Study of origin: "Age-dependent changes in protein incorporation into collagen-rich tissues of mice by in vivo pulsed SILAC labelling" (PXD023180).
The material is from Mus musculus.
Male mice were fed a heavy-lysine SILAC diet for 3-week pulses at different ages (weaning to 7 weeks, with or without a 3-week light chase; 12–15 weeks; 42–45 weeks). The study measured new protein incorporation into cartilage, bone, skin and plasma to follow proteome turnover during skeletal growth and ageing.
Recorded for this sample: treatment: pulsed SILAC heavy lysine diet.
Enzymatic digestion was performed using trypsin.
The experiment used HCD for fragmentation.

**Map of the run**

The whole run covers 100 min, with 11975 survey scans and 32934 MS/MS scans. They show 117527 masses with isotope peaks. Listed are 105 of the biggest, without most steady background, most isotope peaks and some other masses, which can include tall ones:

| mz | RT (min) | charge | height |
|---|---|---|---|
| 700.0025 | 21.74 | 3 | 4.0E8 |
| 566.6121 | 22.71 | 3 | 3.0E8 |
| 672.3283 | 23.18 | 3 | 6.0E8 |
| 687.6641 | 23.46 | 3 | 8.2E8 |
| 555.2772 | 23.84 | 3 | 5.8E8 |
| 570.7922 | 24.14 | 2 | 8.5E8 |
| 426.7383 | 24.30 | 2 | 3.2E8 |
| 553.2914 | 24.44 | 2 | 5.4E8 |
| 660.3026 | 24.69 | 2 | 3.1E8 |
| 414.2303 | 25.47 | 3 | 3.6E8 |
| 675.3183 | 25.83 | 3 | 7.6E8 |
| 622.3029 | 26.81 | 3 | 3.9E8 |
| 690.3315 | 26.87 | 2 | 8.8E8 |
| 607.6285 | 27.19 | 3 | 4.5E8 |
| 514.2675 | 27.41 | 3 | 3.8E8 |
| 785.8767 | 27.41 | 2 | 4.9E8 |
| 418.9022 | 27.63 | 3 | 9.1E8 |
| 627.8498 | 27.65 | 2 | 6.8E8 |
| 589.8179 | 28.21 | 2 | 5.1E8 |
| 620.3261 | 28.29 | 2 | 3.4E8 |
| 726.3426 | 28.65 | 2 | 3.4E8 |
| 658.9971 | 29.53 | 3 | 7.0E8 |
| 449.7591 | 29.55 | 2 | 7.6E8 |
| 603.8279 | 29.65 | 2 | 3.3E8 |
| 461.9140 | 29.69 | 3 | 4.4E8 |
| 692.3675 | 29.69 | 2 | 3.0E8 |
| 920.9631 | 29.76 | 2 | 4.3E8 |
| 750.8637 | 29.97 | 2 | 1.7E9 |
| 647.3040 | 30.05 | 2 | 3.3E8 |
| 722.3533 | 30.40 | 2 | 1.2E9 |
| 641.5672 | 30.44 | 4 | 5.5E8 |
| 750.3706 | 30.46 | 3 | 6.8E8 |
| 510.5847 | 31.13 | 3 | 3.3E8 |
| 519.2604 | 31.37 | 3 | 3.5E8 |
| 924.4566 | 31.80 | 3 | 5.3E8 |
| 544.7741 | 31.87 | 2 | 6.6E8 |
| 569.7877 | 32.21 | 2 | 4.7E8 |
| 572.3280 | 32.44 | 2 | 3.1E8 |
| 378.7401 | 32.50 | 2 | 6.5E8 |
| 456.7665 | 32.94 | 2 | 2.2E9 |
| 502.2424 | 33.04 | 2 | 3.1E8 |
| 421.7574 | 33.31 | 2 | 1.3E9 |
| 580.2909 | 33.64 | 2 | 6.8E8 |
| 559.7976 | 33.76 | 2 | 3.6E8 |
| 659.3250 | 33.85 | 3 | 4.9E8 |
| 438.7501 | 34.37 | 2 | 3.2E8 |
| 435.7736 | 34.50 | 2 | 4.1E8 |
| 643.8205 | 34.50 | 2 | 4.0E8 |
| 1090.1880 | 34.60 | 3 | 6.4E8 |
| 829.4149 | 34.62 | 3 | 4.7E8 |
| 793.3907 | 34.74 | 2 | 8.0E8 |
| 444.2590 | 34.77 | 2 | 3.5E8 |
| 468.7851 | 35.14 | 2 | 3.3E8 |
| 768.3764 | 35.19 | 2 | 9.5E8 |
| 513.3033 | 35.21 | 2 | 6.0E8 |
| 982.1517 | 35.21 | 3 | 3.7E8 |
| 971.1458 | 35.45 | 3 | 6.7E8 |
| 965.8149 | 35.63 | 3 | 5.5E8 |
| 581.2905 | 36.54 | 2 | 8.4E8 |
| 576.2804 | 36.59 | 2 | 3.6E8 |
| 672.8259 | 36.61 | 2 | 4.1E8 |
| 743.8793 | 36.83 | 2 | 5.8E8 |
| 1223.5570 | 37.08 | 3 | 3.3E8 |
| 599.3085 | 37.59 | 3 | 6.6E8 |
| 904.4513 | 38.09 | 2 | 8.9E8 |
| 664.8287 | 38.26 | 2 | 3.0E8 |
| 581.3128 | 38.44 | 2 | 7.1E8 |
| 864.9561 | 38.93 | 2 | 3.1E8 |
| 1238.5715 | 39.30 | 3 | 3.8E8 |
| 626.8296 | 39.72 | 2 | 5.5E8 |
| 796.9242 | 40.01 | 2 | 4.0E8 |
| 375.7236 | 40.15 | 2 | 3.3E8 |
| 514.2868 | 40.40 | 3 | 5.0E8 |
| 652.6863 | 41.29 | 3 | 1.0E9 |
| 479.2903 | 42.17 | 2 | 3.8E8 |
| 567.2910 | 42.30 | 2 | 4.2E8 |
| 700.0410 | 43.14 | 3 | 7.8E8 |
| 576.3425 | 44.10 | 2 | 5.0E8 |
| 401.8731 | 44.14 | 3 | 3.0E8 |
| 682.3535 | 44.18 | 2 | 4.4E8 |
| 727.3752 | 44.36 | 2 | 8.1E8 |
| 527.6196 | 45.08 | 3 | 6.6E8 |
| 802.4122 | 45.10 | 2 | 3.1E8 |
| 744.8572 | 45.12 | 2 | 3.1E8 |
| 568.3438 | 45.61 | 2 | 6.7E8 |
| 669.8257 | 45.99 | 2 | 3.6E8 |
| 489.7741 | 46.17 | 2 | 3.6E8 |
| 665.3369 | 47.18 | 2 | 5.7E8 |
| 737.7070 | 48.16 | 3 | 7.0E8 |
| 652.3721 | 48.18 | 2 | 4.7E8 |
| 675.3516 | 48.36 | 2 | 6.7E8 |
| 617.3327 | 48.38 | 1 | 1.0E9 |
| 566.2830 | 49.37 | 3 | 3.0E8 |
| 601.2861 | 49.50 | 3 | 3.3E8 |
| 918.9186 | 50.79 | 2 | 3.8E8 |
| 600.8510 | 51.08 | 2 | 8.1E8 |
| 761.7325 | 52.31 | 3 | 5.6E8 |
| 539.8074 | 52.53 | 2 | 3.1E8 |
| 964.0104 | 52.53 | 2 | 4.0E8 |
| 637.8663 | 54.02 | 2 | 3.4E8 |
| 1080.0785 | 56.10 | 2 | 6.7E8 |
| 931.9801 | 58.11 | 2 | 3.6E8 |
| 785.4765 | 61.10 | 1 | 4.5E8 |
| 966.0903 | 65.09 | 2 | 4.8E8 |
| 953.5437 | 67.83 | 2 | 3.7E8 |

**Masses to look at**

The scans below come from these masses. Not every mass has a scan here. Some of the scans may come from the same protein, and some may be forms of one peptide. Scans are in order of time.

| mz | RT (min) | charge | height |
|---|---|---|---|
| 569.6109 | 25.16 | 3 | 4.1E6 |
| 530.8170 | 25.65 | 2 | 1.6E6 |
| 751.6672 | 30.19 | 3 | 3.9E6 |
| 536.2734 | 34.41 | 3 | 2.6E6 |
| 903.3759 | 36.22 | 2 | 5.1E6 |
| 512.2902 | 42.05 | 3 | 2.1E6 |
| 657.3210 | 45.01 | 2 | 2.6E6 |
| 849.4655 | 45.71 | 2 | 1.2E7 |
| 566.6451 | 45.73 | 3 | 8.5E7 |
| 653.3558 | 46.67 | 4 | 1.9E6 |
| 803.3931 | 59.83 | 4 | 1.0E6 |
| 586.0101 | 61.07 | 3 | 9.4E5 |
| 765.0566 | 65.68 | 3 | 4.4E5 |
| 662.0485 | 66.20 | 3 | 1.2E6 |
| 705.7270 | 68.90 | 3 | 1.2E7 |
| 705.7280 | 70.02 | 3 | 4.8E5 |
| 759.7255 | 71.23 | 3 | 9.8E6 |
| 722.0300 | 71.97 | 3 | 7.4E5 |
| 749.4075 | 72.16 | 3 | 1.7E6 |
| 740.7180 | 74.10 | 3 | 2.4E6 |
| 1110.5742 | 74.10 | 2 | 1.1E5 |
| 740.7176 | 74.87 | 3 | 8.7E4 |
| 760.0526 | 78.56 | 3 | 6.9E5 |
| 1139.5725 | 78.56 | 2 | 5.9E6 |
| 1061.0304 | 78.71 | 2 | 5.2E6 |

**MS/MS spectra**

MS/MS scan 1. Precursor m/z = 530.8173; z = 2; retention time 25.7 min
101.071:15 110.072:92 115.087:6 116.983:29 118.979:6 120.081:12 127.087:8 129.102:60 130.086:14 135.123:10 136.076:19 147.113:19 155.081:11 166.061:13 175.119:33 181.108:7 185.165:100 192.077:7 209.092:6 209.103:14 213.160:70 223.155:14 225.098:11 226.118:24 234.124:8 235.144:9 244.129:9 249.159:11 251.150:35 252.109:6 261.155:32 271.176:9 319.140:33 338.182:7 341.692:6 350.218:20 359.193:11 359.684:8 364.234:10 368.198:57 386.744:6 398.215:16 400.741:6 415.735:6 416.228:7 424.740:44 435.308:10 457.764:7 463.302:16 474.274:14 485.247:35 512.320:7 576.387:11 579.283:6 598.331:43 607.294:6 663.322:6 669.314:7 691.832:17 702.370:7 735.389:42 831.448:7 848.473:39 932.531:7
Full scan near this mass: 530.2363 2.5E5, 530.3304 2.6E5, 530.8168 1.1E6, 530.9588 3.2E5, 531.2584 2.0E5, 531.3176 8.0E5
Annotation:
| m/z | ion |
|---|---|
| 147.113 | y1 |
| 261.155 | y2 |
| 398.215 | y3 |
| 485.247 | y4 |
| 598.331 | y5 |
| 735.389 | y6 |
| 368.198 | y6++ |
| 848.473 | y7 |
| 424.740 | y7++ |
| 474.274 | y8++ |
| 213.160 | b2 |
| 463.302 | b4 |
| 576.387 | b5 |
| 400.741 | b7++ |
| 457.764 | b8++ |
| 129.102 | y1-H2O |
| 130.086 | y1-NH3 |
| 244.129 | y2-NH3 |
| 234.124 | y4-H2O++ |
| 359.193 | y6-H2O++ |
| 359.684 | y6-NH3++ |
| 831.448 | y7-NH3 |
| 415.735 | y7-H2O++ |
| 416.228 | y7-NH3++ |
| 185.165 | a2 |
| 435.308 | a4 |
| 223.155 | int. LH-CO |
| 225.098 | int. SH |
| 251.150 | int. LH |
| 252.109 | int. HN |
| 338.182 | int. HLS |
| 350.218 | int. VLH |
| 364.234 | int. LHL |
| 110.072 | imm(H) |
Hits:
1. LVLHLSHNK (99%)

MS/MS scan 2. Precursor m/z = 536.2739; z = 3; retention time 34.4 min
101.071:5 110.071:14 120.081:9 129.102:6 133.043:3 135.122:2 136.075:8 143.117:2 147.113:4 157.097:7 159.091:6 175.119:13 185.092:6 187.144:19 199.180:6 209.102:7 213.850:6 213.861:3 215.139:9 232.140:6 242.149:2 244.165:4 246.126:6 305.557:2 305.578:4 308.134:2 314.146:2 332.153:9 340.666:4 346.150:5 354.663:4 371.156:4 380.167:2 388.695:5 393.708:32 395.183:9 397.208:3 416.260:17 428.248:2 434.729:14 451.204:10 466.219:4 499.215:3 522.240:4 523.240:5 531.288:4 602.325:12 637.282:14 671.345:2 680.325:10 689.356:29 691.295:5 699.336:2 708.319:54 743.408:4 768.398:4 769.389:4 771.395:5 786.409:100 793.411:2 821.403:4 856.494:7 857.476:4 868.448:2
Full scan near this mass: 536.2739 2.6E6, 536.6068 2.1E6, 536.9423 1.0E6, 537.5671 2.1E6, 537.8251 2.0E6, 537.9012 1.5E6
Annotation:
| m/z | ion |
|---|---|
| 175.119 | y1 |
| 416.260 | y3 |
| 531.288 | y4 |
| 602.325 | y5 |
| 689.356 | y6 |
| 786.409 | y7 |
| 393.708 | y7++ |
| 395.183 | b3 |
| 466.219 | b4 |
| 523.240 | b5 |
| 637.282 | b6 |
| 708.319 | b7 |
| 354.663 | b7++ |
| 821.403 | b8 |
| 671.345 | y6-H2O |
| 768.398 | y7-H2O |
| 769.389 | y7-NH3 |
| 691.295 | b7-NH3 |
| 346.150 | b7-NH3++ |
| 680.325 | a7 |
| 793.411 | a8 |
| 157.097 | int. PS-CO |
| 185.092 | int. PS |
| 209.102 | int. AH |
| 242.149 | int. QI |
| 314.146 | int. AGNA |
| 371.156 | int. PSAD |
| 380.167 | int. HAGN |
| 499.215 | int. PSADQ |
| 101.071 | imm(Q) |
| 110.071 | imm(H) |
| 159.091 | imm(W) |
Hits:
1. WAHAGNAIPSADQIR (99%)

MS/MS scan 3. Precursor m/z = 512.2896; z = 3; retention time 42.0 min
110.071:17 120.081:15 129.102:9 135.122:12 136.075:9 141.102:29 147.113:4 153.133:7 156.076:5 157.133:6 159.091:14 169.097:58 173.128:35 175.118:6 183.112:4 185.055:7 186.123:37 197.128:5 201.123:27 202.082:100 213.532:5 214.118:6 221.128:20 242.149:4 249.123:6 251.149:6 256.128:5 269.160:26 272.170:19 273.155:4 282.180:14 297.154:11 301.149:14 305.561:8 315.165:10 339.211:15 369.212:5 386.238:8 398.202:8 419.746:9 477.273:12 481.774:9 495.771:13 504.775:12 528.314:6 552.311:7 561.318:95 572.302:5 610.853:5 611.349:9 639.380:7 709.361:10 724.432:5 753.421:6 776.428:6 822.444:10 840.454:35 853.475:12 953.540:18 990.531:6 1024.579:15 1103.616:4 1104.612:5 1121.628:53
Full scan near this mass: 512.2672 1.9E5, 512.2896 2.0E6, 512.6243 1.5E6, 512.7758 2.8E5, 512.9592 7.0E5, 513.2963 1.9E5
Annotation:
| m/z | ion |
|---|---|
| 269.160 | y2 |
| 398.202 | y3 |
| 639.380 | y5 |
| 753.421 | y6 |
| 840.454 | y7 |
| 953.540 | y8 |
| 477.273 | y8++ |
| 1121.628 | y10 |
| 561.318 | y10++ |
| 610.853 | y11++ |
| 201.123 | b2 |
| 315.165 | b3 |
| 1024.579 | b10 |
| 251.149 | y2-H2O |
| 822.444 | y7-H2O |
| 1103.616 | y10-H2O |
| 552.311 | y10-H2O++ |
| 183.112 | b2-H2O |
| 297.154 | b3-H2O |
| 173.128 | a2 |
| 141.102 | int. PA-CO |
| 169.097 | int. PA |
| 186.123 | int. NV-CO |
| 197.128 | int. VP |
| 202.082 | int. SN |
| 214.118 | int. NV |
| 282.180 | int. PAI |
| 301.149 | int. SNV |
| 369.212 | int. PAIS |
| 611.349 | int. PAISNK |
| 110.071 | imm(H) |
| 1104.612 | y10-H2O isotope |
Hits:
1. ISNVPAISNKLEHL (99%)

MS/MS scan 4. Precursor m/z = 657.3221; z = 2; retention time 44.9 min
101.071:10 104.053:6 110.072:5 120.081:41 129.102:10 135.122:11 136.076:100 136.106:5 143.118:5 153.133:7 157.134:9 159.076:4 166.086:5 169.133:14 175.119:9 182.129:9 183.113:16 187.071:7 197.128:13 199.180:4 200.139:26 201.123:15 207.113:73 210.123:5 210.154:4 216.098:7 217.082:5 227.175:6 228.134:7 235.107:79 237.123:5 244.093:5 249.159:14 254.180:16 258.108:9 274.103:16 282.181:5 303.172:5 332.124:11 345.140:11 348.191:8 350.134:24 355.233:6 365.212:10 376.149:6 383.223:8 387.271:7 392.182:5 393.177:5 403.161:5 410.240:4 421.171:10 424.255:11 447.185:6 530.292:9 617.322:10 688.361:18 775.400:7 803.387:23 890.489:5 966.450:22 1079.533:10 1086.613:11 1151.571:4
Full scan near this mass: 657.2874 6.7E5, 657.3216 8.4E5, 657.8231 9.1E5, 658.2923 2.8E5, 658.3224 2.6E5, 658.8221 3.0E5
Annotation:
| m/z | ion |
|---|---|
| 153.133 | y1 |
| 254.180 | y2 |
| 383.223 | y3 |
| 530.292 | y4 |
| 617.322 | y5 |
| 688.361 | y6 |
| 803.387 | y7 |
| 966.450 | y8 |
| 1079.533 | y9 |
| 235.107 | b2 |
| 348.191 | b3 |
| 135.122 | y1-H2O |
| 136.106 | y1-NH3 |
| 365.212 | y3-H2O |
| 207.113 | a2 |
| 159.076 | int. AS |
| 187.071 | int. DA |
| 274.103 | int. DAS |
| 350.134 | int. YDA |
| 392.182 | int. LYD |
| 421.171 | int. DASF |
| 120.081 | imm(F) |
| 136.076 | imm(Y) |
Hits:
1. YALYDASFETK[Label:13C(6)] (99%)

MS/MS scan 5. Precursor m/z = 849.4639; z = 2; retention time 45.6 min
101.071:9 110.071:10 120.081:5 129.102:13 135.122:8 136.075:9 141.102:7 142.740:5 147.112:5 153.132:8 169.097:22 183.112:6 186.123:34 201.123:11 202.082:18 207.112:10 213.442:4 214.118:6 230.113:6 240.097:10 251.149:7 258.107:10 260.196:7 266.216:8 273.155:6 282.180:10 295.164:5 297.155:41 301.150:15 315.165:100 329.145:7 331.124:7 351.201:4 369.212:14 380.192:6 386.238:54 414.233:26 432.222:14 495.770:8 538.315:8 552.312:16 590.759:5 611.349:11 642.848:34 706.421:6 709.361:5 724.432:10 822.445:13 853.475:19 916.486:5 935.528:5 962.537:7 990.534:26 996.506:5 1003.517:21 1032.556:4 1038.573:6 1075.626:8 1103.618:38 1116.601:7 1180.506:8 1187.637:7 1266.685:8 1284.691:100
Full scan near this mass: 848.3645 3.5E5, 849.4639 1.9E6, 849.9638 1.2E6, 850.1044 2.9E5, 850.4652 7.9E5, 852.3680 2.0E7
Relative to scan 3, this peptide measures about 163.07 Da heavier. The peaks in common include that scan's b2 and b3. Moved by the same mass: that scan's y2 to 432.222 (y3 here), y6 to 916.486 (y7 here), y7 to 1003.517 (y8 here), y8 to 1116.601 (y9 here), y10 to 1284.691 (y11 here).
Annotation:
| m/z | ion |
|---|---|
| 295.164 | y2 |
| 432.222 | y3 |
| 916.486 | y7 |
| 1003.517 | y8 |
| 1116.601 | y9 |
| 1187.637 | y10 |
| 1284.691 | y11 |
| 642.848 | y11++ |
| 201.123 | b2 |
| 315.165 | b3 |
| 414.233 | b4 |
| 183.112 | b2-H2O |
| 297.155 | b3-H2O |
| 386.238 | a4 |
| 141.102 | int. PA-CO |
| 169.097 | int. PA |
| 186.123 | int. NV-CO |
| 202.082 | int. SN |
| 214.118 | int. NV |
| 251.149 | int. HL |
| 282.180 | int. PAI |
| 301.150 | int. SNV |
| 369.212 | int. PAIS |
| 380.192 | int. LEH |
| 611.349 | int. PAISNK |
| 110.071 | imm(H) |
| 136.075 | imm(Y) |
Hits:
1. ISNVPAISNKLEHLY (99%)

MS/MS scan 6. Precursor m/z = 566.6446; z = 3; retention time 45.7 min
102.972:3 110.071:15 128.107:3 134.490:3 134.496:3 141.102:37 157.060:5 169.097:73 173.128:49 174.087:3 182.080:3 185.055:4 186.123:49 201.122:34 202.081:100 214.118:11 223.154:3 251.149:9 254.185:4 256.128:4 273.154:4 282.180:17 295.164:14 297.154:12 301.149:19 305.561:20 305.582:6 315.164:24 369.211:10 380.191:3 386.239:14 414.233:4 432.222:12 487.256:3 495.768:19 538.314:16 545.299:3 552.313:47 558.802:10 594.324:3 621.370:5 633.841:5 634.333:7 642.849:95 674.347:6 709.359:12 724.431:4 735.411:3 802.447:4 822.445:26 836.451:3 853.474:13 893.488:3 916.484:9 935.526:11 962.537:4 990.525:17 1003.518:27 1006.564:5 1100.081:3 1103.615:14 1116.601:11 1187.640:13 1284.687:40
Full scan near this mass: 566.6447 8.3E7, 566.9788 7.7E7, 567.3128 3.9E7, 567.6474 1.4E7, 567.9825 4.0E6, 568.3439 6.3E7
Same neutral mass as scan 5, at another charge and at about the same time. The peaks in common include scan 5's y2, y3, y7, y8, y9, y10, y11 and y11++.
Annotation:
| m/z | ion |
|---|---|
| 182.080 | y1 |
| 295.164 | y2 |
| 432.222 | y3 |
| 674.347 | y5 |
| 802.447 | y6 |
| 916.484 | y7 |
| 1003.518 | y8 |
| 1116.601 | y9 |
| 558.802 | y9++ |
| 1187.640 | y10 |
| 594.324 | y10++ |
| 1284.687 | y11 |
| 642.849 | y11++ |
| 201.122 | b2 |
| 315.164 | b3 |
| 414.233 | b4 |
| 633.841 | y11-H2O++ |
| 634.333 | y11-NH3++ |
| 297.154 | b3-H2O |
| 1006.564 | b10-H2O |
| 173.128 | a2 |
| 386.239 | a4 |
| 282.180 | int. PAI |
| 301.149 | int. SNV |
| 369.211 | int. PAIS |
| 380.191 | int. LEH |
| 110.071 | imm(H) |
Hits:
1. ISNVPAISNKLEHLY (99%)

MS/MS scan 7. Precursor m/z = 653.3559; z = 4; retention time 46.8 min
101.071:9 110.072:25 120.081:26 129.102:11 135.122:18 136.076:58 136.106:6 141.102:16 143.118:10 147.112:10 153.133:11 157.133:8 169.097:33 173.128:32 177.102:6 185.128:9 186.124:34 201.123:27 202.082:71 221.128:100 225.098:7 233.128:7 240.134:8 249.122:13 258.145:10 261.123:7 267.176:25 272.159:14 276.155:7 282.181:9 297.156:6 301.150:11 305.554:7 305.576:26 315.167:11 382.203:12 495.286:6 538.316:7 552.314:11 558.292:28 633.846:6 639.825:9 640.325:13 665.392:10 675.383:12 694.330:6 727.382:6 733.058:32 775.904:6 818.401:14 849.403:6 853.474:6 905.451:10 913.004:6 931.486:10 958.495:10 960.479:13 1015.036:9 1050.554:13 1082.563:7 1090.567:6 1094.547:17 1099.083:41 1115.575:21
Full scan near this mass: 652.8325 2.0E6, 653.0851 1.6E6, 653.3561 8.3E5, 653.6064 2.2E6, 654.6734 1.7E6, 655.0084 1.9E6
Relative to scan 5, this peptide measures about 912.48 Da heavier. Shared peaks include that scan's b2 and b3. Moved by the same mass, divided by the ion's charge: that scan's y11++ to 1099.083 (y19++ here).
Annotation:
| m/z | ion |
|---|---|
| 147.112 | y1 |
| 276.155 | y2 |
| 818.401 | y7 |
| 931.486 | y8 |
| 1094.547 | y9 |
| 958.495 | y16++ |
| 1015.036 | y17++ |
| 1050.554 | y18++ |
| 1099.083 | y19++ |
| 733.058 | y19+++ |
| 201.123 | b2 |
| 315.167 | b3 |
| 129.102 | y1-H2O |
| 258.145 | y2-H2O |
| 1090.567 | y19-NH3++ |
| 297.156 | b3-H2O |
| 173.128 | a2 |
| 272.159 | int. AIS |
| 282.181 | int. PAI |
| 301.150 | int. SNV |
| 110.072 | imm(H) |
| 136.076 | imm(Y) |
Hits:
1. ISNVPAISNKLEHLYLNNNSIEK (99%)

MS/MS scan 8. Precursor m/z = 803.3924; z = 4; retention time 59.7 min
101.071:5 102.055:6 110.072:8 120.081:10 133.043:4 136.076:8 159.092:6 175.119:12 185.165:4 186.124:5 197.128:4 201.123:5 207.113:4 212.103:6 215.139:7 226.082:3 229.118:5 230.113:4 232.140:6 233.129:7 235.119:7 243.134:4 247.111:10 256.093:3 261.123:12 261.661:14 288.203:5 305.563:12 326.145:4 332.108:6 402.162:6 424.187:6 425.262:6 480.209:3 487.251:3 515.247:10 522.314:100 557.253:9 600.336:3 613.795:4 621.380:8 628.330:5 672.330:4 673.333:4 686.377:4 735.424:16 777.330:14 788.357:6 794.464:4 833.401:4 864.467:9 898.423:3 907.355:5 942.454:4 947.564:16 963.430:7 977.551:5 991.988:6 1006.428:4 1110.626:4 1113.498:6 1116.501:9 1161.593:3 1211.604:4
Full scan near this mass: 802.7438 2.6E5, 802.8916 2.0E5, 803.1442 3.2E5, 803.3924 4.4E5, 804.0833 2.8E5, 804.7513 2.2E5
Annotation:
| m/z | ion |
|---|---|
| 175.119 | y1 |
| 288.203 | y2 |
| 425.262 | y3 |
| 522.314 | y4 |
| 261.661 | y4++ |
| 621.380 | y5 |
| 735.424 | y6 |
| 864.467 | y7 |
| 977.551 | y8 |
| 833.401 | y14++ |
| 942.454 | y16++ |
| 991.988 | y17++ |
| 229.118 | b2 |
| 515.247 | b5 |
| 628.330 | b6 |
| 788.357 | b7 |
| 1113.498 | b10 |
| 898.423 | b16++ |
| 1116.501 | b20++ |
| 1161.593 | y10-H2O |
| 201.123 | a2 |
| 487.251 | a5 |
| 600.336 | a6 |
| 197.128 | int. VP |
| 212.103 | int. PN |
| 215.139 | int. LE-CO |
| 230.113 | int. TQ |
| 235.119 | int. PH |
| 243.134 | int. LE |
| 326.145 | int. PNN |
| 402.162 | int. N[Deamidated]GTQ |
| 101.071 | imm(Q) |
| 102.055 | imm(E) |
| 110.072 | imm(H) |
| 120.081 | imm(F) |
| 133.043 | imm(C(cam)) |
Hits:
1. IN[Deamidated]GTQIC[Carbamidomethyl]PNNLVAFHDFSSDLENVPHLR via the M+2 peak (90%)

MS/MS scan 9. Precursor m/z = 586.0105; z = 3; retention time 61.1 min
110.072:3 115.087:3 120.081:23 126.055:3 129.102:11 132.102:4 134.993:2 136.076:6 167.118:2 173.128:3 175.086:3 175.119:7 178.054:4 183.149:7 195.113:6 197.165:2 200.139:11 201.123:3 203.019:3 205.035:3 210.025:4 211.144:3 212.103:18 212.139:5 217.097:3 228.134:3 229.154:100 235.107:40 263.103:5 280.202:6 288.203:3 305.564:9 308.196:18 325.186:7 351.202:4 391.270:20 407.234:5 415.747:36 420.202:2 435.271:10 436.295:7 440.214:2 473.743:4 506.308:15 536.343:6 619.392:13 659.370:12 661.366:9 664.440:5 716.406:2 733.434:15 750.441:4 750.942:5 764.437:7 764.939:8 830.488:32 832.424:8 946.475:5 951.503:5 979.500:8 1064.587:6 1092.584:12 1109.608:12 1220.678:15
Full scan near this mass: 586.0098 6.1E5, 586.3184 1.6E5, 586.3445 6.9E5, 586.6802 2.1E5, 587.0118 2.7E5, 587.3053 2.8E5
Annotation:
| m/z | ion |
|---|---|
| 132.102 | y1 |
| 229.154 | y2 |
| 536.343 | y5 |
| 664.440 | y6 |
| 661.366 | b5 |
| 832.424 | b7 |
| 979.500 | b8 |
| 1092.584 | b9 |
| 1220.678 | b10 |
| 659.370 | b11++ |
| 764.437 | b13++ |
| 211.144 | y2-H2O |
| 951.503 | a8 |
| 1064.587 | a9 |
| 308.196 | int. PPI |
| 436.295 | int. LKPP |
| 120.081 | imm(F) |
| 136.076 | imm(Y) |
| 764.939 | b13++ isotope |
Hits:
1. YLRLDGNFLKPPIPL (99%)

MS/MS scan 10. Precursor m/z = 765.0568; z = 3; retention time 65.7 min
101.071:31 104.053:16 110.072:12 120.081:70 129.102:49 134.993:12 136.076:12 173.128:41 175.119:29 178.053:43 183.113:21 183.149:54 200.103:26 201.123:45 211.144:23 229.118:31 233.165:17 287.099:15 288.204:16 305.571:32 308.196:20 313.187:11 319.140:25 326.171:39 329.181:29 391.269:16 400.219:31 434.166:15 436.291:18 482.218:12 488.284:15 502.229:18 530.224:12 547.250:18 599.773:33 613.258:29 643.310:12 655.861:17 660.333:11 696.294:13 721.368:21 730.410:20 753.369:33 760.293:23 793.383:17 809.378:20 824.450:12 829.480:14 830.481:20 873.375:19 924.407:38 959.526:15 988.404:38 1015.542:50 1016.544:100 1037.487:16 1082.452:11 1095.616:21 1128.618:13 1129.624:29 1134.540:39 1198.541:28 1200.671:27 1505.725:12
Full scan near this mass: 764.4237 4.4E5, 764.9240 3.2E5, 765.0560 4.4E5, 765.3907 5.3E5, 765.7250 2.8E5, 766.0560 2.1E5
Annotation:
| m/z | ion |
|---|---|
| 175.119 | y1 |
| 482.218 | y3 |
| 613.258 | y4 |
| 760.293 | y5 |
| 873.375 | y6 |
| 988.404 | y7 |
| 1198.541 | y9 |
| 599.773 | y9++ |
| 1505.725 | y12 |
| 753.369 | y12++ |
| 229.118 | b2 |
| 547.250 | b5 |
| 660.333 | b6 |
| 1095.616 | b10 |
| 696.294 | y5-CH4SO |
| 809.378 | y6-CH4SO |
| 924.407 | y7-CH4SO |
| 1037.487 | y8-CH4SO |
| 1134.540 | y9-CH4SO |
| 721.368 | y12-CH4SO++ |
| 530.224 | b5-NH3 |
| 643.310 | b6-NH3 |
| 201.123 | a2 |
| 287.099 | int. DGN |
| 308.196 | int. PPI |
| 319.140 | int. GNF |
| 326.171 | int. PLD |
| 434.166 | int. DGNF |
| 436.291 | int. LKPP |
| 104.053 | imm(M) |
| 120.081 | imm(F) |
Hits:
1. LDGNFLKPPIPLDLM[Oxidation]MC[Carbamidomethyl]FR (95%)

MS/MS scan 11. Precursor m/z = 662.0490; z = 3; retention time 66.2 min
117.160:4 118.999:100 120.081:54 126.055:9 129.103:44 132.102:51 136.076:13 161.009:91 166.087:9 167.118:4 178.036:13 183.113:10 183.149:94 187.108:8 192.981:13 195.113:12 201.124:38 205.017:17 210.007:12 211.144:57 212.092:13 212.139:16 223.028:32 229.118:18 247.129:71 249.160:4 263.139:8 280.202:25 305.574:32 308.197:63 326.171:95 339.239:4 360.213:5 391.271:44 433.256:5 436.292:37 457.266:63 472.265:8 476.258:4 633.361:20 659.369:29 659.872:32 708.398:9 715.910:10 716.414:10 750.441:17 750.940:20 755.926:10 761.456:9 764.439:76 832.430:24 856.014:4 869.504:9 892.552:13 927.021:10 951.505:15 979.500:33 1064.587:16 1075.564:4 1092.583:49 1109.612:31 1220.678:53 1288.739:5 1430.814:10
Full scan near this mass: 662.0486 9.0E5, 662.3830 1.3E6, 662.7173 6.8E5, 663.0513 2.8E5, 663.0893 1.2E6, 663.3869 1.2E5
Compared with scan 9, this peptide measures about 228.12 Da heavier. Recurring here: that scan's b7, b8, b9, b10, b11++, b13++ and y1. Moved by the same mass: that scan's y2 to 457.266 (y4 here), y6 to 892.552 (y8 here).
Annotation:
| m/z | ion |
|---|---|
| 132.102 | y1 |
| 247.129 | y2 |
| 360.213 | y3 |
| 457.266 | y4 |
| 892.552 | y8 |
| 433.256 | b3 |
| 832.430 | b7 |
| 979.500 | b8 |
| 1092.583 | b9 |
| 1220.678 | b10 |
| 659.369 | b11++ |
| 764.439 | b13++ |
| 869.504 | b15++ |
| 927.021 | b16++ |
| 229.118 | y2-H2O |
| 1075.564 | b9-NH3 |
| 755.926 | b13-NH3++ |
| 249.160 | a2 |
| 951.505 | a8 |
| 1064.587 | a9 |
| 308.197 | int. PPI |
| 326.171 | int. PLD |
| 339.239 | int. LKP |
| 436.292 | int. LKPP |
| 633.361 | int. PPIPLD |
| 120.081 | imm(F) |
| 136.076 | imm(Y) |
| 659.872 | b11++ isotope |
Hits:
1. YLRLDGNFLKPPIPLDL (99%)

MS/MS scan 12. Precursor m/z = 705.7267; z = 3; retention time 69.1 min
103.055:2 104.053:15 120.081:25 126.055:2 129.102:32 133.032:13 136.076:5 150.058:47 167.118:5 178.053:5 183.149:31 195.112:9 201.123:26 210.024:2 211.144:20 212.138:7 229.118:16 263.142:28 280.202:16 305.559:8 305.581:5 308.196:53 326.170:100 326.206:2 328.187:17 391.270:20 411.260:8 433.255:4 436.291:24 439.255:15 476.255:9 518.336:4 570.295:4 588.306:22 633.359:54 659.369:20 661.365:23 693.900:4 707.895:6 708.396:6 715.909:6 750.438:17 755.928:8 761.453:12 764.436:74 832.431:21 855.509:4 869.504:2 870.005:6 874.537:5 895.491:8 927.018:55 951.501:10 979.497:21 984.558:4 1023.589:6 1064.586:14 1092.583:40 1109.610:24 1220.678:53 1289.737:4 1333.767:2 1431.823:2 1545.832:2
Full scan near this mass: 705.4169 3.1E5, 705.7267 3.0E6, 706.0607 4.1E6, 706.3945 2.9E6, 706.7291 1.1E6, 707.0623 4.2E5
Against scan 11, the neutral mass is about 131.03 Da heavier. The peaks in common include scan 11's b7, b8, b9, b10, b11++, b13++, b15++ and b16++. Moved by the same mass: that scan's y1 to 263.142 (y2 here), y4 to 588.306 (y5 here), y8 to 1023.589 (y9 here).
Annotation:
| m/z | ion |
|---|---|
| 150.058 | y1 |
| 263.142 | y2 |
| 588.306 | y5 |
| 895.491 | y8 |
| 1023.589 | y9 |
| 433.255 | b3 |
| 661.365 | b5 |
| 832.431 | b7 |
| 979.497 | b8 |
| 1092.583 | b9 |
| 1220.678 | b10 |
| 659.369 | b11++ |
| 707.895 | b12++ |
| 764.436 | b13++ |
| 869.504 | b15++ |
| 927.018 | b16++ |
| 570.295 | y5-H2O |
| 755.928 | b13-NH3++ |
| 951.501 | a8 |
| 1064.586 | a9 |
| 167.118 | int. PP-CO |
| 183.149 | int. PI-CO |
| 195.112 | int. PP |
| 201.123 | int. LD-CO |
| 211.144 | int. PI |
| 229.118 | int. LD |
| 308.196 | int. PPI |
| 326.170 | int. PLD |
| 436.291 | int. LKPP |
| 439.255 | int. IPLD |
| 518.336 | int. PPIPL |
| 633.359 | int. PPIPLD |
| 104.053 | imm(M) |
| 120.081 | imm(F) |
| 136.076 | imm(Y) |
| 708.396 | b12++ isotope |
Hits:
1. YLRLDGNFLKPPIPLDLM (99%)

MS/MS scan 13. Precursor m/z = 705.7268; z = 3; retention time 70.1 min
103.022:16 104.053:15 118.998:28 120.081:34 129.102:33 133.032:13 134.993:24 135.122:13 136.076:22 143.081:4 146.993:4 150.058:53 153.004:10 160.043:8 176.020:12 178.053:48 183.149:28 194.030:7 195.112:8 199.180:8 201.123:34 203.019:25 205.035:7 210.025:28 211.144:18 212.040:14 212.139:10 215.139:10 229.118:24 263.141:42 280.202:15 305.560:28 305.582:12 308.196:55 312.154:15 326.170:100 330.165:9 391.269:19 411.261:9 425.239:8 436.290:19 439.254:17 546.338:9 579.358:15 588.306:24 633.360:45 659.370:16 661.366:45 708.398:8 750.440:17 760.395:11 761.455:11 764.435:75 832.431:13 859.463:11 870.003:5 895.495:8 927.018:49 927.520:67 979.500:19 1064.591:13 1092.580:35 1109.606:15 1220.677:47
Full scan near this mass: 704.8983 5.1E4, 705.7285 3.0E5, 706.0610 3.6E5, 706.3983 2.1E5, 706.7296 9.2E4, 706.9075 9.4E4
The same precursor as scan 12. Shared peaks include that scan's b10, b11++, b13++, b16++, y1, y2, y5 and y8.
Annotation:
| m/z | ion |
|---|---|
| 150.058 | y1 |
| 263.141 | y2 |
| 588.306 | y5 |
| 895.495 | y8 |
| 546.338 | b4 |
| 661.366 | b5 |
| 832.431 | b7 |
| 979.500 | b8 |
| 1092.580 | b9 |
| 1220.677 | b10 |
| 659.370 | b11++ |
| 764.435 | b13++ |
| 927.018 | b16++ |
| 1064.591 | a9 |
| 308.196 | int. PPI |
| 326.170 | int. PLD |
| 436.290 | int. LKPP |
| 439.254 | int. IPLD |
| 633.360 | int. PPIPLD |
| 104.053 | imm(M) |
| 120.081 | imm(F) |
| 136.076 | imm(Y) |
| 927.520 | b16++ isotope |
Hits:
1. YLRLDGNFLKPPIPLDLM (99%)

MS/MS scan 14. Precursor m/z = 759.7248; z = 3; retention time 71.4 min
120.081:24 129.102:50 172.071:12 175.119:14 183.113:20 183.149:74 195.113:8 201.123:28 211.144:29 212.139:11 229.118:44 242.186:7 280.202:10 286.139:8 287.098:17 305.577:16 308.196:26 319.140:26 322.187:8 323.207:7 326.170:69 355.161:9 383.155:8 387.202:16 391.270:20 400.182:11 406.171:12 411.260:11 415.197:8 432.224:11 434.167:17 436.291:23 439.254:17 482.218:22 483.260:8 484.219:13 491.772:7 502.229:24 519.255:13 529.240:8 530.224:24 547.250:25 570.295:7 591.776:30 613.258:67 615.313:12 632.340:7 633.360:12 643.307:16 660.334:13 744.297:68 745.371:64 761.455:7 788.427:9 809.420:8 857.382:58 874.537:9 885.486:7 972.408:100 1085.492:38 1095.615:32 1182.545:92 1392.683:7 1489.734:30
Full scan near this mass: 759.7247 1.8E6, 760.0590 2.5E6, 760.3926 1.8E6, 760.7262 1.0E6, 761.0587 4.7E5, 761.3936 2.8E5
Compared with scan 10, the neutral mass is about 16.00 Da lighter. The peaks in common include that scan's b2, b5, b6, b10, y1, y3 and y4. Shifted by that mass, divided by the ion's charge: scan 10's y5 to 744.297, y6 to 857.382, y7 to 972.408, y9 to 1182.545, y9++ to 591.776.
Annotation:
| m/z | ion |
|---|---|
| 175.119 | y1 |
| 322.187 | y2 |
| 482.218 | y3 |
| 613.258 | y4 |
| 744.297 | y5 |
| 857.382 | y6 |
| 972.408 | y7 |
| 1085.492 | y8 |
| 1182.545 | y9 |
| 591.776 | y9++ |
| 1392.683 | y11 |
| 1489.734 | y12 |
| 745.371 | y12++ |
| 809.420 | y13++ |
| 229.118 | b2 |
| 286.139 | b3 |
| 400.182 | b4 |
| 547.250 | b5 |
| 660.334 | b6 |
| 788.427 | b7 |
| 885.486 | b8 |
| 491.772 | b9++ |
| 1095.615 | b10 |
| 383.155 | b4-NH3 |
| 529.240 | b5-H2O |
| 530.224 | b5-NH3 |
| 643.307 | b6-NH3 |
| 483.260 | b9-NH3++ |
| 201.123 | a2 |
| 519.255 | a5 |
| 632.340 | a6 |
| 172.071 | int. GN |
| 183.149 | int. PI-CO |
| 195.113 | int. PP |
| 211.144 | int. PI |
| 242.186 | int. LK |
| 287.098 | int. DGN |
| 308.196 | int. PPI |
| 319.140 | int. GNF |
| 323.207 | int. KPP |
| 326.170 | int. PLD |
| 432.224 | int. GNFL |
| 434.167 | int. DGNF |
| 436.291 | int. LKPP |
| 439.254 | int. IPLD |
| 570.295 | int. PLDLM |
| 633.360 | int. PPIPLD |
| 120.081 | imm(F) |
Hits:
1. LDGNFLKPPIPLDLMMC[Carbamidomethyl]FR (99%)

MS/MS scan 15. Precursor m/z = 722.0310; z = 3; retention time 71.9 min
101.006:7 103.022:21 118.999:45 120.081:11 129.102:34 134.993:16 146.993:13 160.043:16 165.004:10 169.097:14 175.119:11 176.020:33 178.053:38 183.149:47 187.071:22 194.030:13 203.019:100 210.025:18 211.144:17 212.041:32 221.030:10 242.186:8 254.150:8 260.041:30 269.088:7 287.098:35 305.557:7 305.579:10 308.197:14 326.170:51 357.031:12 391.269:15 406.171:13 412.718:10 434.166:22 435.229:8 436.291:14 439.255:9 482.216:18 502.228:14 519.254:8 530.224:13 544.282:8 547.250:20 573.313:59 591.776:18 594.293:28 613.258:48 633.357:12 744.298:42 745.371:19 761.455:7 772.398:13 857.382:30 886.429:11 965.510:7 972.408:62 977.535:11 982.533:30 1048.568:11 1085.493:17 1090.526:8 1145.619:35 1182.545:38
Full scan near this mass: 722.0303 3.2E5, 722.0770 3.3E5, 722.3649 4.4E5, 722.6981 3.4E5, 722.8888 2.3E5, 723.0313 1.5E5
Compared with scan 14, this peptide measures about 113.08 Da lighter. Recurring here: scan 14's y4, y5, y6, y7, y8, y9, y9++ and y12++. Moved by the same mass, divided by the ion's charge: scan 14's b4 to 287.098 (b3 here), b5 to 434.166 (b4 here), b6 to 547.250 (b5 here), b8 to 772.398 (b7 here), b9++ to 435.229 (b8++ here).
Annotation:
| m/z | ion |
|---|---|
| 175.119 | y1 |
| 482.216 | y3 |
| 613.258 | y4 |
| 744.298 | y5 |
| 857.382 | y6 |
| 972.408 | y7 |
| 1085.493 | y8 |
| 1182.545 | y9 |
| 591.776 | y9++ |
| 745.371 | y12++ |
| 287.098 | b3 |
| 434.166 | b4 |
| 547.250 | b5 |
| 772.398 | b7 |
| 435.229 | b8++ |
| 982.533 | b9 |
| 269.088 | b3-H2O |
| 530.224 | b5-NH3 |
| 965.510 | b9-NH3 |
| 406.171 | a4 |
| 519.254 | a5 |
| 308.197 | int. PPI |
| 326.170 | int. PLD |
| 436.291 | int. LKPP |
| 439.255 | int. IPLD |
| 633.357 | int. PPIPLD |
| 120.081 | imm(F) |
Hits:
1. DGNFLKPPIPLDLMMC[Carbamidomethyl]FR (99%)

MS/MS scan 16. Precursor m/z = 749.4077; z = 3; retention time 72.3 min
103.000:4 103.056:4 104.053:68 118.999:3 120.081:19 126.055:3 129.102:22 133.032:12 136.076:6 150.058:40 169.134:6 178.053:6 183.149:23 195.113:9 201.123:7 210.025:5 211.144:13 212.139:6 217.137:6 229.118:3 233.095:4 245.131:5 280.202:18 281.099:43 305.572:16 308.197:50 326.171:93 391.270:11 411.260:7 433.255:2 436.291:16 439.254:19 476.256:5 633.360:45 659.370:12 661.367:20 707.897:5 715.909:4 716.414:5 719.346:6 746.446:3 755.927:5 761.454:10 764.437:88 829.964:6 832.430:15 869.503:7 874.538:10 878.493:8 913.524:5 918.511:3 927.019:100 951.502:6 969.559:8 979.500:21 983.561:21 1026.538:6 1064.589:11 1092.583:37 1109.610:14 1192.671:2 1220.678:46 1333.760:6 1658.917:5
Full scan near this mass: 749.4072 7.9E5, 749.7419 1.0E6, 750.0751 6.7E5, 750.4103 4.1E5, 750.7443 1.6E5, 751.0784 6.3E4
Against scan 13, the neutral mass is about 131.04 Da heavier. The peaks in common include scan 13's b7, b8, b9, b10, b11++, b13++, b16++ and y1. Shifted by that mass: scan 13's y5 to 719.346 (y6 here), y8 to 1026.538 (y9 here).
Annotation:
| m/z | ion |
|---|---|
| 150.058 | y1 |
| 281.099 | y2 |
| 719.346 | y6 |
| 1026.538 | y9 |
| 433.255 | b3 |
| 661.367 | b5 |
| 832.430 | b7 |
| 979.500 | b8 |
| 1092.583 | b9 |
| 1220.678 | b10 |
| 659.370 | b11++ |
| 707.897 | b12++ |
| 764.437 | b13++ |
| 869.503 | b15++ |
| 927.019 | b16++ |
| 983.561 | b17++ |
| 755.927 | b13-NH3++ |
| 918.511 | b16-NH3++ |
| 951.502 | a8 |
| 1064.589 | a9 |
| 183.149 | int. PI-CO |
| 195.113 | int. PP |
| 201.123 | int. LD-CO |
| 211.144 | int. PI |
| 217.137 | int. LM-CO |
| 229.118 | int. LD |
| 245.131 | int. LM |
| 308.197 | int. PPI |
| 326.171 | int. PLD |
| 436.291 | int. LKPP |
| 439.254 | int. IPLD |
| 633.360 | int. PPIPLD |
| 104.053 | imm(M) |
| 120.081 | imm(F) |
| 136.076 | imm(Y) |
Hits:
1. YLRLDGNFLKPPIPLDLMM (99%)

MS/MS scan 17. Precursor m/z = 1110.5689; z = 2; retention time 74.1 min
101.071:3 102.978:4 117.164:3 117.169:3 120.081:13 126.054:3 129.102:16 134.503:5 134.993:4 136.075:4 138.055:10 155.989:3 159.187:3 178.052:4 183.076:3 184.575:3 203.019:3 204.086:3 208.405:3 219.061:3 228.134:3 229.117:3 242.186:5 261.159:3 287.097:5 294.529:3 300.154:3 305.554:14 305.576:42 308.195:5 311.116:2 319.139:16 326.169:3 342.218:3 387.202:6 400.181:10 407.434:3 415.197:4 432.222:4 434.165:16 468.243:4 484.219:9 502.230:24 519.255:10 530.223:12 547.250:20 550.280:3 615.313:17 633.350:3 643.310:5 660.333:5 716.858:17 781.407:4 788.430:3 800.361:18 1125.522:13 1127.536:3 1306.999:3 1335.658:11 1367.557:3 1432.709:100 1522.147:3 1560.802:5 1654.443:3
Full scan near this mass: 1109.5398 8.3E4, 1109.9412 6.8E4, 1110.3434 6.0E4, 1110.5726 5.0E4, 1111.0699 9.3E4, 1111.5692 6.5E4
Relative to scan 14, this peptide measures about 57.03 Da lighter. Recurring here: scan 14's b2, b4, b5, b6 and b7. Shifted by that mass, divided by the ion's charge: that scan's y6 to 800.361, y9 to 1125.522, y11 to 1335.658, y12 to 1432.709, y12++ to 716.858.
Annotation:
| m/z | ion |
|---|---|
| 800.361 | y6 |
| 1125.522 | y9 |
| 1335.658 | y11 |
| 1432.709 | y12 |
| 716.858 | y12++ |
| 1560.802 | y13 |
| 229.117 | b2 |
| 400.181 | b4 |
| 547.250 | b5 |
| 660.333 | b6 |
| 788.430 | b7 |
| 530.223 | b5-NH3 |
| 643.310 | b6-NH3 |
| 519.255 | a5 |
| 242.186 | int. LK |
| 261.159 | int. FL |
| 287.097 | int. DGN |
| 308.195 | int. PPI |
| 319.139 | int. GNF |
| 326.169 | int. PLD |
| 432.222 | int. GNFL |
| 434.165 | int. DGNF |
| 120.081 | imm(F) |
Hits:
1. LDGNFLKPPIPLDLMMCFR (90%)

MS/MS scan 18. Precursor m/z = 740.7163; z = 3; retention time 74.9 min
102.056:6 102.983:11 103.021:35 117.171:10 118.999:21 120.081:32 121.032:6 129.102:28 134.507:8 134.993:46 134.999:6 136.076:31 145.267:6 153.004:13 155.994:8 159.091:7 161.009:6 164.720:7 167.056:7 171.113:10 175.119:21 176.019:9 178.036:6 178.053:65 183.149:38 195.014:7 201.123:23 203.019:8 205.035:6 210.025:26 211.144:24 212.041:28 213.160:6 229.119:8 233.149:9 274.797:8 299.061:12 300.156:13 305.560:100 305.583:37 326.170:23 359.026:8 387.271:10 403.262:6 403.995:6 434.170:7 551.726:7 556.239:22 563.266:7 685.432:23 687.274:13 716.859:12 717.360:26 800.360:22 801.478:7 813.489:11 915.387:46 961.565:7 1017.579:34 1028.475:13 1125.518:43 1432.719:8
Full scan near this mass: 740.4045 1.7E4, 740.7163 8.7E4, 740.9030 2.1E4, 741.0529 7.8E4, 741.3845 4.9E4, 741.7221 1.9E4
Same neutral mass as scan 17, in a different charge state. Recurring here: scan 17's b2, y6, y9, y12 and y12++.
Annotation:
| m/z | ion |
|---|---|
| 175.119 | y1 |
| 556.239 | y4 |
| 687.274 | y5 |
| 800.360 | y6 |
| 915.387 | y7 |
| 1028.475 | y8 |
| 1125.518 | y9 |
| 563.266 | y9++ |
| 1432.719 | y12 |
| 716.859 | y12++ |
| 229.119 | b2 |
| 201.123 | a2 |
| 326.170 | int. PLD |
| 434.170 | int. DGNF |
| 120.081 | imm(F) |
Hits:
1. LDGNFLKPPIPLDLMMCFR (99%)

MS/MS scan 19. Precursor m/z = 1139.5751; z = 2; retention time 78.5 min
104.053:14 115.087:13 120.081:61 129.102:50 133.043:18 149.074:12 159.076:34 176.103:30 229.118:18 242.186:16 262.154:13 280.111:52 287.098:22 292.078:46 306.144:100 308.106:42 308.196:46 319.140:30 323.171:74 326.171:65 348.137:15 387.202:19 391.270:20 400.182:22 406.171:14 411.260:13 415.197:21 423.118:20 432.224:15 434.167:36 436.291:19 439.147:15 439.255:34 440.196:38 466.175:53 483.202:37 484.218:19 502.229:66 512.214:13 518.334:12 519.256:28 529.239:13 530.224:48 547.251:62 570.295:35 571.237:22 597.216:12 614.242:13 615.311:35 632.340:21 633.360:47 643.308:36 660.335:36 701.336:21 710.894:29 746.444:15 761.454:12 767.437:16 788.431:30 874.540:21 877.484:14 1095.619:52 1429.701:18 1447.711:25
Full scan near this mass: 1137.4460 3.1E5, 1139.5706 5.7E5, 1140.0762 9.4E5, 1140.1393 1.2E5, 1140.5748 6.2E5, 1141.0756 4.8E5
Compared with scan 14, this peptide measures about 0.98 Da heavier. Recurring here: scan 14's b2, b4, b5, b6, b7 and b10. Shifted by that mass: scan 14's y1 to 176.103, y2 to 323.171, y3 to 483.202, y4 to 614.242.
Annotation:
| m/z | ion |
|---|---|
| 176.103 | y1 |
| 323.171 | y2 |
| 483.202 | y3 |
| 614.242 | y4 |
| 229.118 | b2 |
| 400.182 | b4 |
| 547.251 | b5 |
| 660.335 | b6 |
| 788.431 | b7 |
| 1095.619 | b10 |
| 710.894 | b13++ |
| 767.437 | b14++ |
| 159.076 | y1-NH3 |
| 306.144 | y2-NH3 |
| 466.175 | y3-NH3 |
| 597.216 | y4-NH3 |
| 529.239 | b5-H2O |
| 530.224 | b5-NH3 |
| 643.308 | b6-NH3 |
| 519.256 | a5 |
| 632.340 | a6 |
| 242.186 | int. LK |
| 280.111 | int. C[Carbamidomethyl]F-CO |
| 287.098 | int. DGN |
| 292.078 | int. MC[Carbamidomethyl] |
| 308.106 | int. C[Carbamidomethyl]F |
| 308.196 | int. PPI |
| 319.140 | int. GNF |
| 326.171 | int. PLD |
| 423.118 | int. MMC[Carbamidomethyl] |
| 432.224 | int. GNFL |
| 434.167 | int. DGNF |
| 436.291 | int. LKPP |
| 439.147 | int. MC[Carbamidomethyl]F |
| 439.255 | int. IPLD |
| 518.334 | int. PPIPL |
| 570.295 | int. PLDLM |
| 633.360 | int. PPIPLD |
| 701.336 | int. PLDLMM |
| 104.053 | imm(M) |
| 120.081 | imm(F) |
| 133.043 | imm(C(cam)) |
Hits:
1. LDGNFLKPPIPLDLMMC[Carbamidomethyl]FR[Deamidated] (90%)

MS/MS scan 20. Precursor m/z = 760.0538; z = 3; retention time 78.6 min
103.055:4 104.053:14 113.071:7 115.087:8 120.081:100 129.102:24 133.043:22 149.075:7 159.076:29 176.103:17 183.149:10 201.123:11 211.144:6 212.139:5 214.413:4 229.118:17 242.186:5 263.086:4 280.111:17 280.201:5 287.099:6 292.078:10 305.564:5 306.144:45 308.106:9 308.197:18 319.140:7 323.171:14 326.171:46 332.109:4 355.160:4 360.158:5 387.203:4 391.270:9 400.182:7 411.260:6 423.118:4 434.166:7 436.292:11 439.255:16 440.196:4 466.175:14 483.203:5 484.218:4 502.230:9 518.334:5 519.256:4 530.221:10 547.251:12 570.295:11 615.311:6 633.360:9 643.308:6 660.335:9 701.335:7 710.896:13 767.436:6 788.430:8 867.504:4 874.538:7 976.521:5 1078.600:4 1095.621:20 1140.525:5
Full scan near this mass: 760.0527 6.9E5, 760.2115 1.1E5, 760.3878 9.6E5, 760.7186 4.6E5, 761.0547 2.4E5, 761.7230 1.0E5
Same neutral mass as scan 19, at another charge and at about the same time. The peaks in common include scan 19's b6, b7, b10, b13++, b14++, y1, y2 and y3.
Annotation:
| m/z | ion |
|---|---|
| 176.103 | y1 |
| 323.171 | y2 |
| 483.203 | y3 |
| 229.118 | b2 |
| 400.182 | b4 |
| 547.251 | b5 |
| 660.335 | b6 |
| 788.430 | b7 |
| 1095.621 | b10 |
| 710.896 | b13++ |
| 767.436 | b14++ |
| 159.076 | y1-NH3 |
| 306.144 | y2-NH3 |
| 466.175 | y3-NH3 |
| 530.221 | b5-NH3 |
| 643.308 | b6-NH3 |
| 1078.600 | b10-NH3 |
| 201.123 | a2 |
| 519.256 | a5 |
| 183.149 | int. PI-CO |
| 211.144 | int. PI |
| 242.186 | int. LK |
| 263.086 | int. MM |
| 280.111 | int. C[Carbamidomethyl]F-CO |
| 287.099 | int. DGN |
| 292.078 | int. MC[Carbamidomethyl] |
| 308.106 | int. C[Carbamidomethyl]F |
| 308.197 | int. PPI |
| 319.140 | int. GNF |
| 326.171 | int. PLD |
| 360.158 | int. DLM |
| 423.118 | int. MMC[Carbamidomethyl] |
| 434.166 | int. DGNF |
| 436.292 | int. LKPP |
| 439.255 | int. IPLD |
| 518.334 | int. PPIPL |
| 570.295 | int. PLDLM |
| 633.360 | int. PPIPLD |
| 701.335 | int. PLDLMM |
| 104.053 | imm(M) |
| 120.081 | imm(F) |
| 133.043 | imm(C(cam)) |
Hits:
1. LDGNFLKPPIPLDLMMC[Carbamidomethyl]FR[Deamidated] (90%)

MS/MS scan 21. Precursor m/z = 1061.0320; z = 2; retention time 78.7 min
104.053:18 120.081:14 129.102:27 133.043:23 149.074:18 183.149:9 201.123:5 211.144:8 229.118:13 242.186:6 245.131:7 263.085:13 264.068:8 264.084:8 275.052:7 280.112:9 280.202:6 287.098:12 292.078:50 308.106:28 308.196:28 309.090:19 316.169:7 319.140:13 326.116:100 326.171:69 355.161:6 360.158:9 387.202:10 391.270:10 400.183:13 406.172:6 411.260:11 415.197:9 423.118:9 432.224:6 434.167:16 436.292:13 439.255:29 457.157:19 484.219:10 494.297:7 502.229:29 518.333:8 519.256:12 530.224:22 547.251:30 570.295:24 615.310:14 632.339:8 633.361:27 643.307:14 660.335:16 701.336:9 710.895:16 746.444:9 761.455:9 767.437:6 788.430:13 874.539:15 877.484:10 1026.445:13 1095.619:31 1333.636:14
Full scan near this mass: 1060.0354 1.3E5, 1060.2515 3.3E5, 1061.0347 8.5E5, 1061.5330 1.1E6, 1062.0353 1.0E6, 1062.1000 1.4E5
Compared with scan 17, the neutral mass is about 99.07 Da lighter. Shared peaks include scan 17's b2, b4, b5, b6 and b7. Shifted by that mass: scan 17's y9 to 1026.445 (y8 here), y12 to 1333.636 (y11 here).
Annotation:
| m/z | ion |
|---|---|
| 326.116 | y2 |
| 457.157 | y3 |
| 1026.445 | y8 |
| 1333.636 | y11 |
| 229.118 | b2 |
| 400.183 | b4 |
| 547.251 | b5 |
| 660.335 | b6 |
| 788.430 | b7 |
| 1095.619 | b10 |
| 710.895 | b13++ |
| 767.437 | b14++ |
| 308.106 | y2-H2O |
| 530.224 | b5-NH3 |
| 643.307 | b6-NH3 |
| 201.123 | a2 |
| 519.256 | a5 |
| 632.339 | a6 |
| 287.098 | int. DGN |
| 308.196 | int. PPI |
| 319.140 | int. GNF |
| 326.171 | int. PLD |
| 360.158 | int. DLM |
| 423.118 | int. MMC[Carbamidomethyl] |
| 432.224 | int. GNFL |
| 434.167 | int. DGNF |
| 436.292 | int. LKPP |
| 439.255 | int. IPLD |
| 518.333 | int. PPIPL |
| 570.295 | int. PLDLM |
| 633.361 | int. PPIPLD |
| 701.336 | int. PLDLMM |
| 104.053 | imm(M) |
| 120.081 | imm(F) |
| 133.043 | imm(C(cam)) |
Hits:
1. LDGNFLKPPIPLDLMMC[Carbamidomethyl]F (99%)

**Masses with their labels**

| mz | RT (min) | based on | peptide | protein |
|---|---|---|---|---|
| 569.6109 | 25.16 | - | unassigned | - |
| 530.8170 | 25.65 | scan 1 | LVLHLSHNK | Prelp |
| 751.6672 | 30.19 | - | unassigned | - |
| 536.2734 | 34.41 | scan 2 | WAHAGNAIPSADQIR | Lman1 |
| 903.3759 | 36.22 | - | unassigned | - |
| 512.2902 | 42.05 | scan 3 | ISNVPAISNKLEHL | Prelp |
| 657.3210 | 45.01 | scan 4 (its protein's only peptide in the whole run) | YALYDASFETK[Label:13C(6)] | Dstn (rests on one peptide) |
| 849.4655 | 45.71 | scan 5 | ISNVPAISNKLEHLY | Prelp |
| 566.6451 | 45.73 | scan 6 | ISNVPAISNKLEHLY | Prelp |
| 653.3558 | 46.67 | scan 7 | ISNVPAISNKLEHLYLNNNSIEK | Prelp |
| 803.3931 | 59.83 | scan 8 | IN[Deamidated]GTQIC[Carbamidomethyl]PNNLVAFHDFSSDLENVPHLR via the M+2 peak | Prelp |
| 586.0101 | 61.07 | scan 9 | YLRLDGNFLKPPIPL | Prelp |
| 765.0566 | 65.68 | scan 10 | LDGNFLKPPIPLDLM[Oxidation]MC[Carbamidomethyl]FR | Prelp |
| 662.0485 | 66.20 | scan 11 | YLRLDGNFLKPPIPLDL | Prelp |
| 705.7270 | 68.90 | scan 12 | YLRLDGNFLKPPIPLDLM | Prelp |
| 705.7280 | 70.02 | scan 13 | YLRLDGNFLKPPIPLDLM | Prelp |
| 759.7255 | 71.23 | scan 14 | LDGNFLKPPIPLDLMMC[Carbamidomethyl]FR | Prelp |
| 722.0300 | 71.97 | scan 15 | DGNFLKPPIPLDLMMC[Carbamidomethyl]FR | Prelp |
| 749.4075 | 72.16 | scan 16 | YLRLDGNFLKPPIPLDLMM | Prelp |
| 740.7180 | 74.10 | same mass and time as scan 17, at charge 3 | LDGNFLKPPIPLDLMMCFR | Prelp |
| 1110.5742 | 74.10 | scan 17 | LDGNFLKPPIPLDLMMCFR | Prelp |
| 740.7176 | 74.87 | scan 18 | LDGNFLKPPIPLDLMMCFR | Prelp |
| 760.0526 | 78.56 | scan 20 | LDGNFLKPPIPLDLMMC[Carbamidomethyl]FR[Deamidated] | Prelp |
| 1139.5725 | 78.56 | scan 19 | LDGNFLKPPIPLDLMMC[Carbamidomethyl]FR[Deamidated] | Prelp |
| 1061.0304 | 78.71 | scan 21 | LDGNFLKPPIPLDLMMC[Carbamidomethyl]F | Prelp |

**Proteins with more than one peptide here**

- Scans 1, 3, 5, 6, 7, 8, 9, 10, 11, 12, 13, 14, 15, 16, 17, 18, 19, 20 and 21: 12 peptides of Prolargin (Prelp, Q9JK53). These scans cover residues 290-371 of its 378 residues.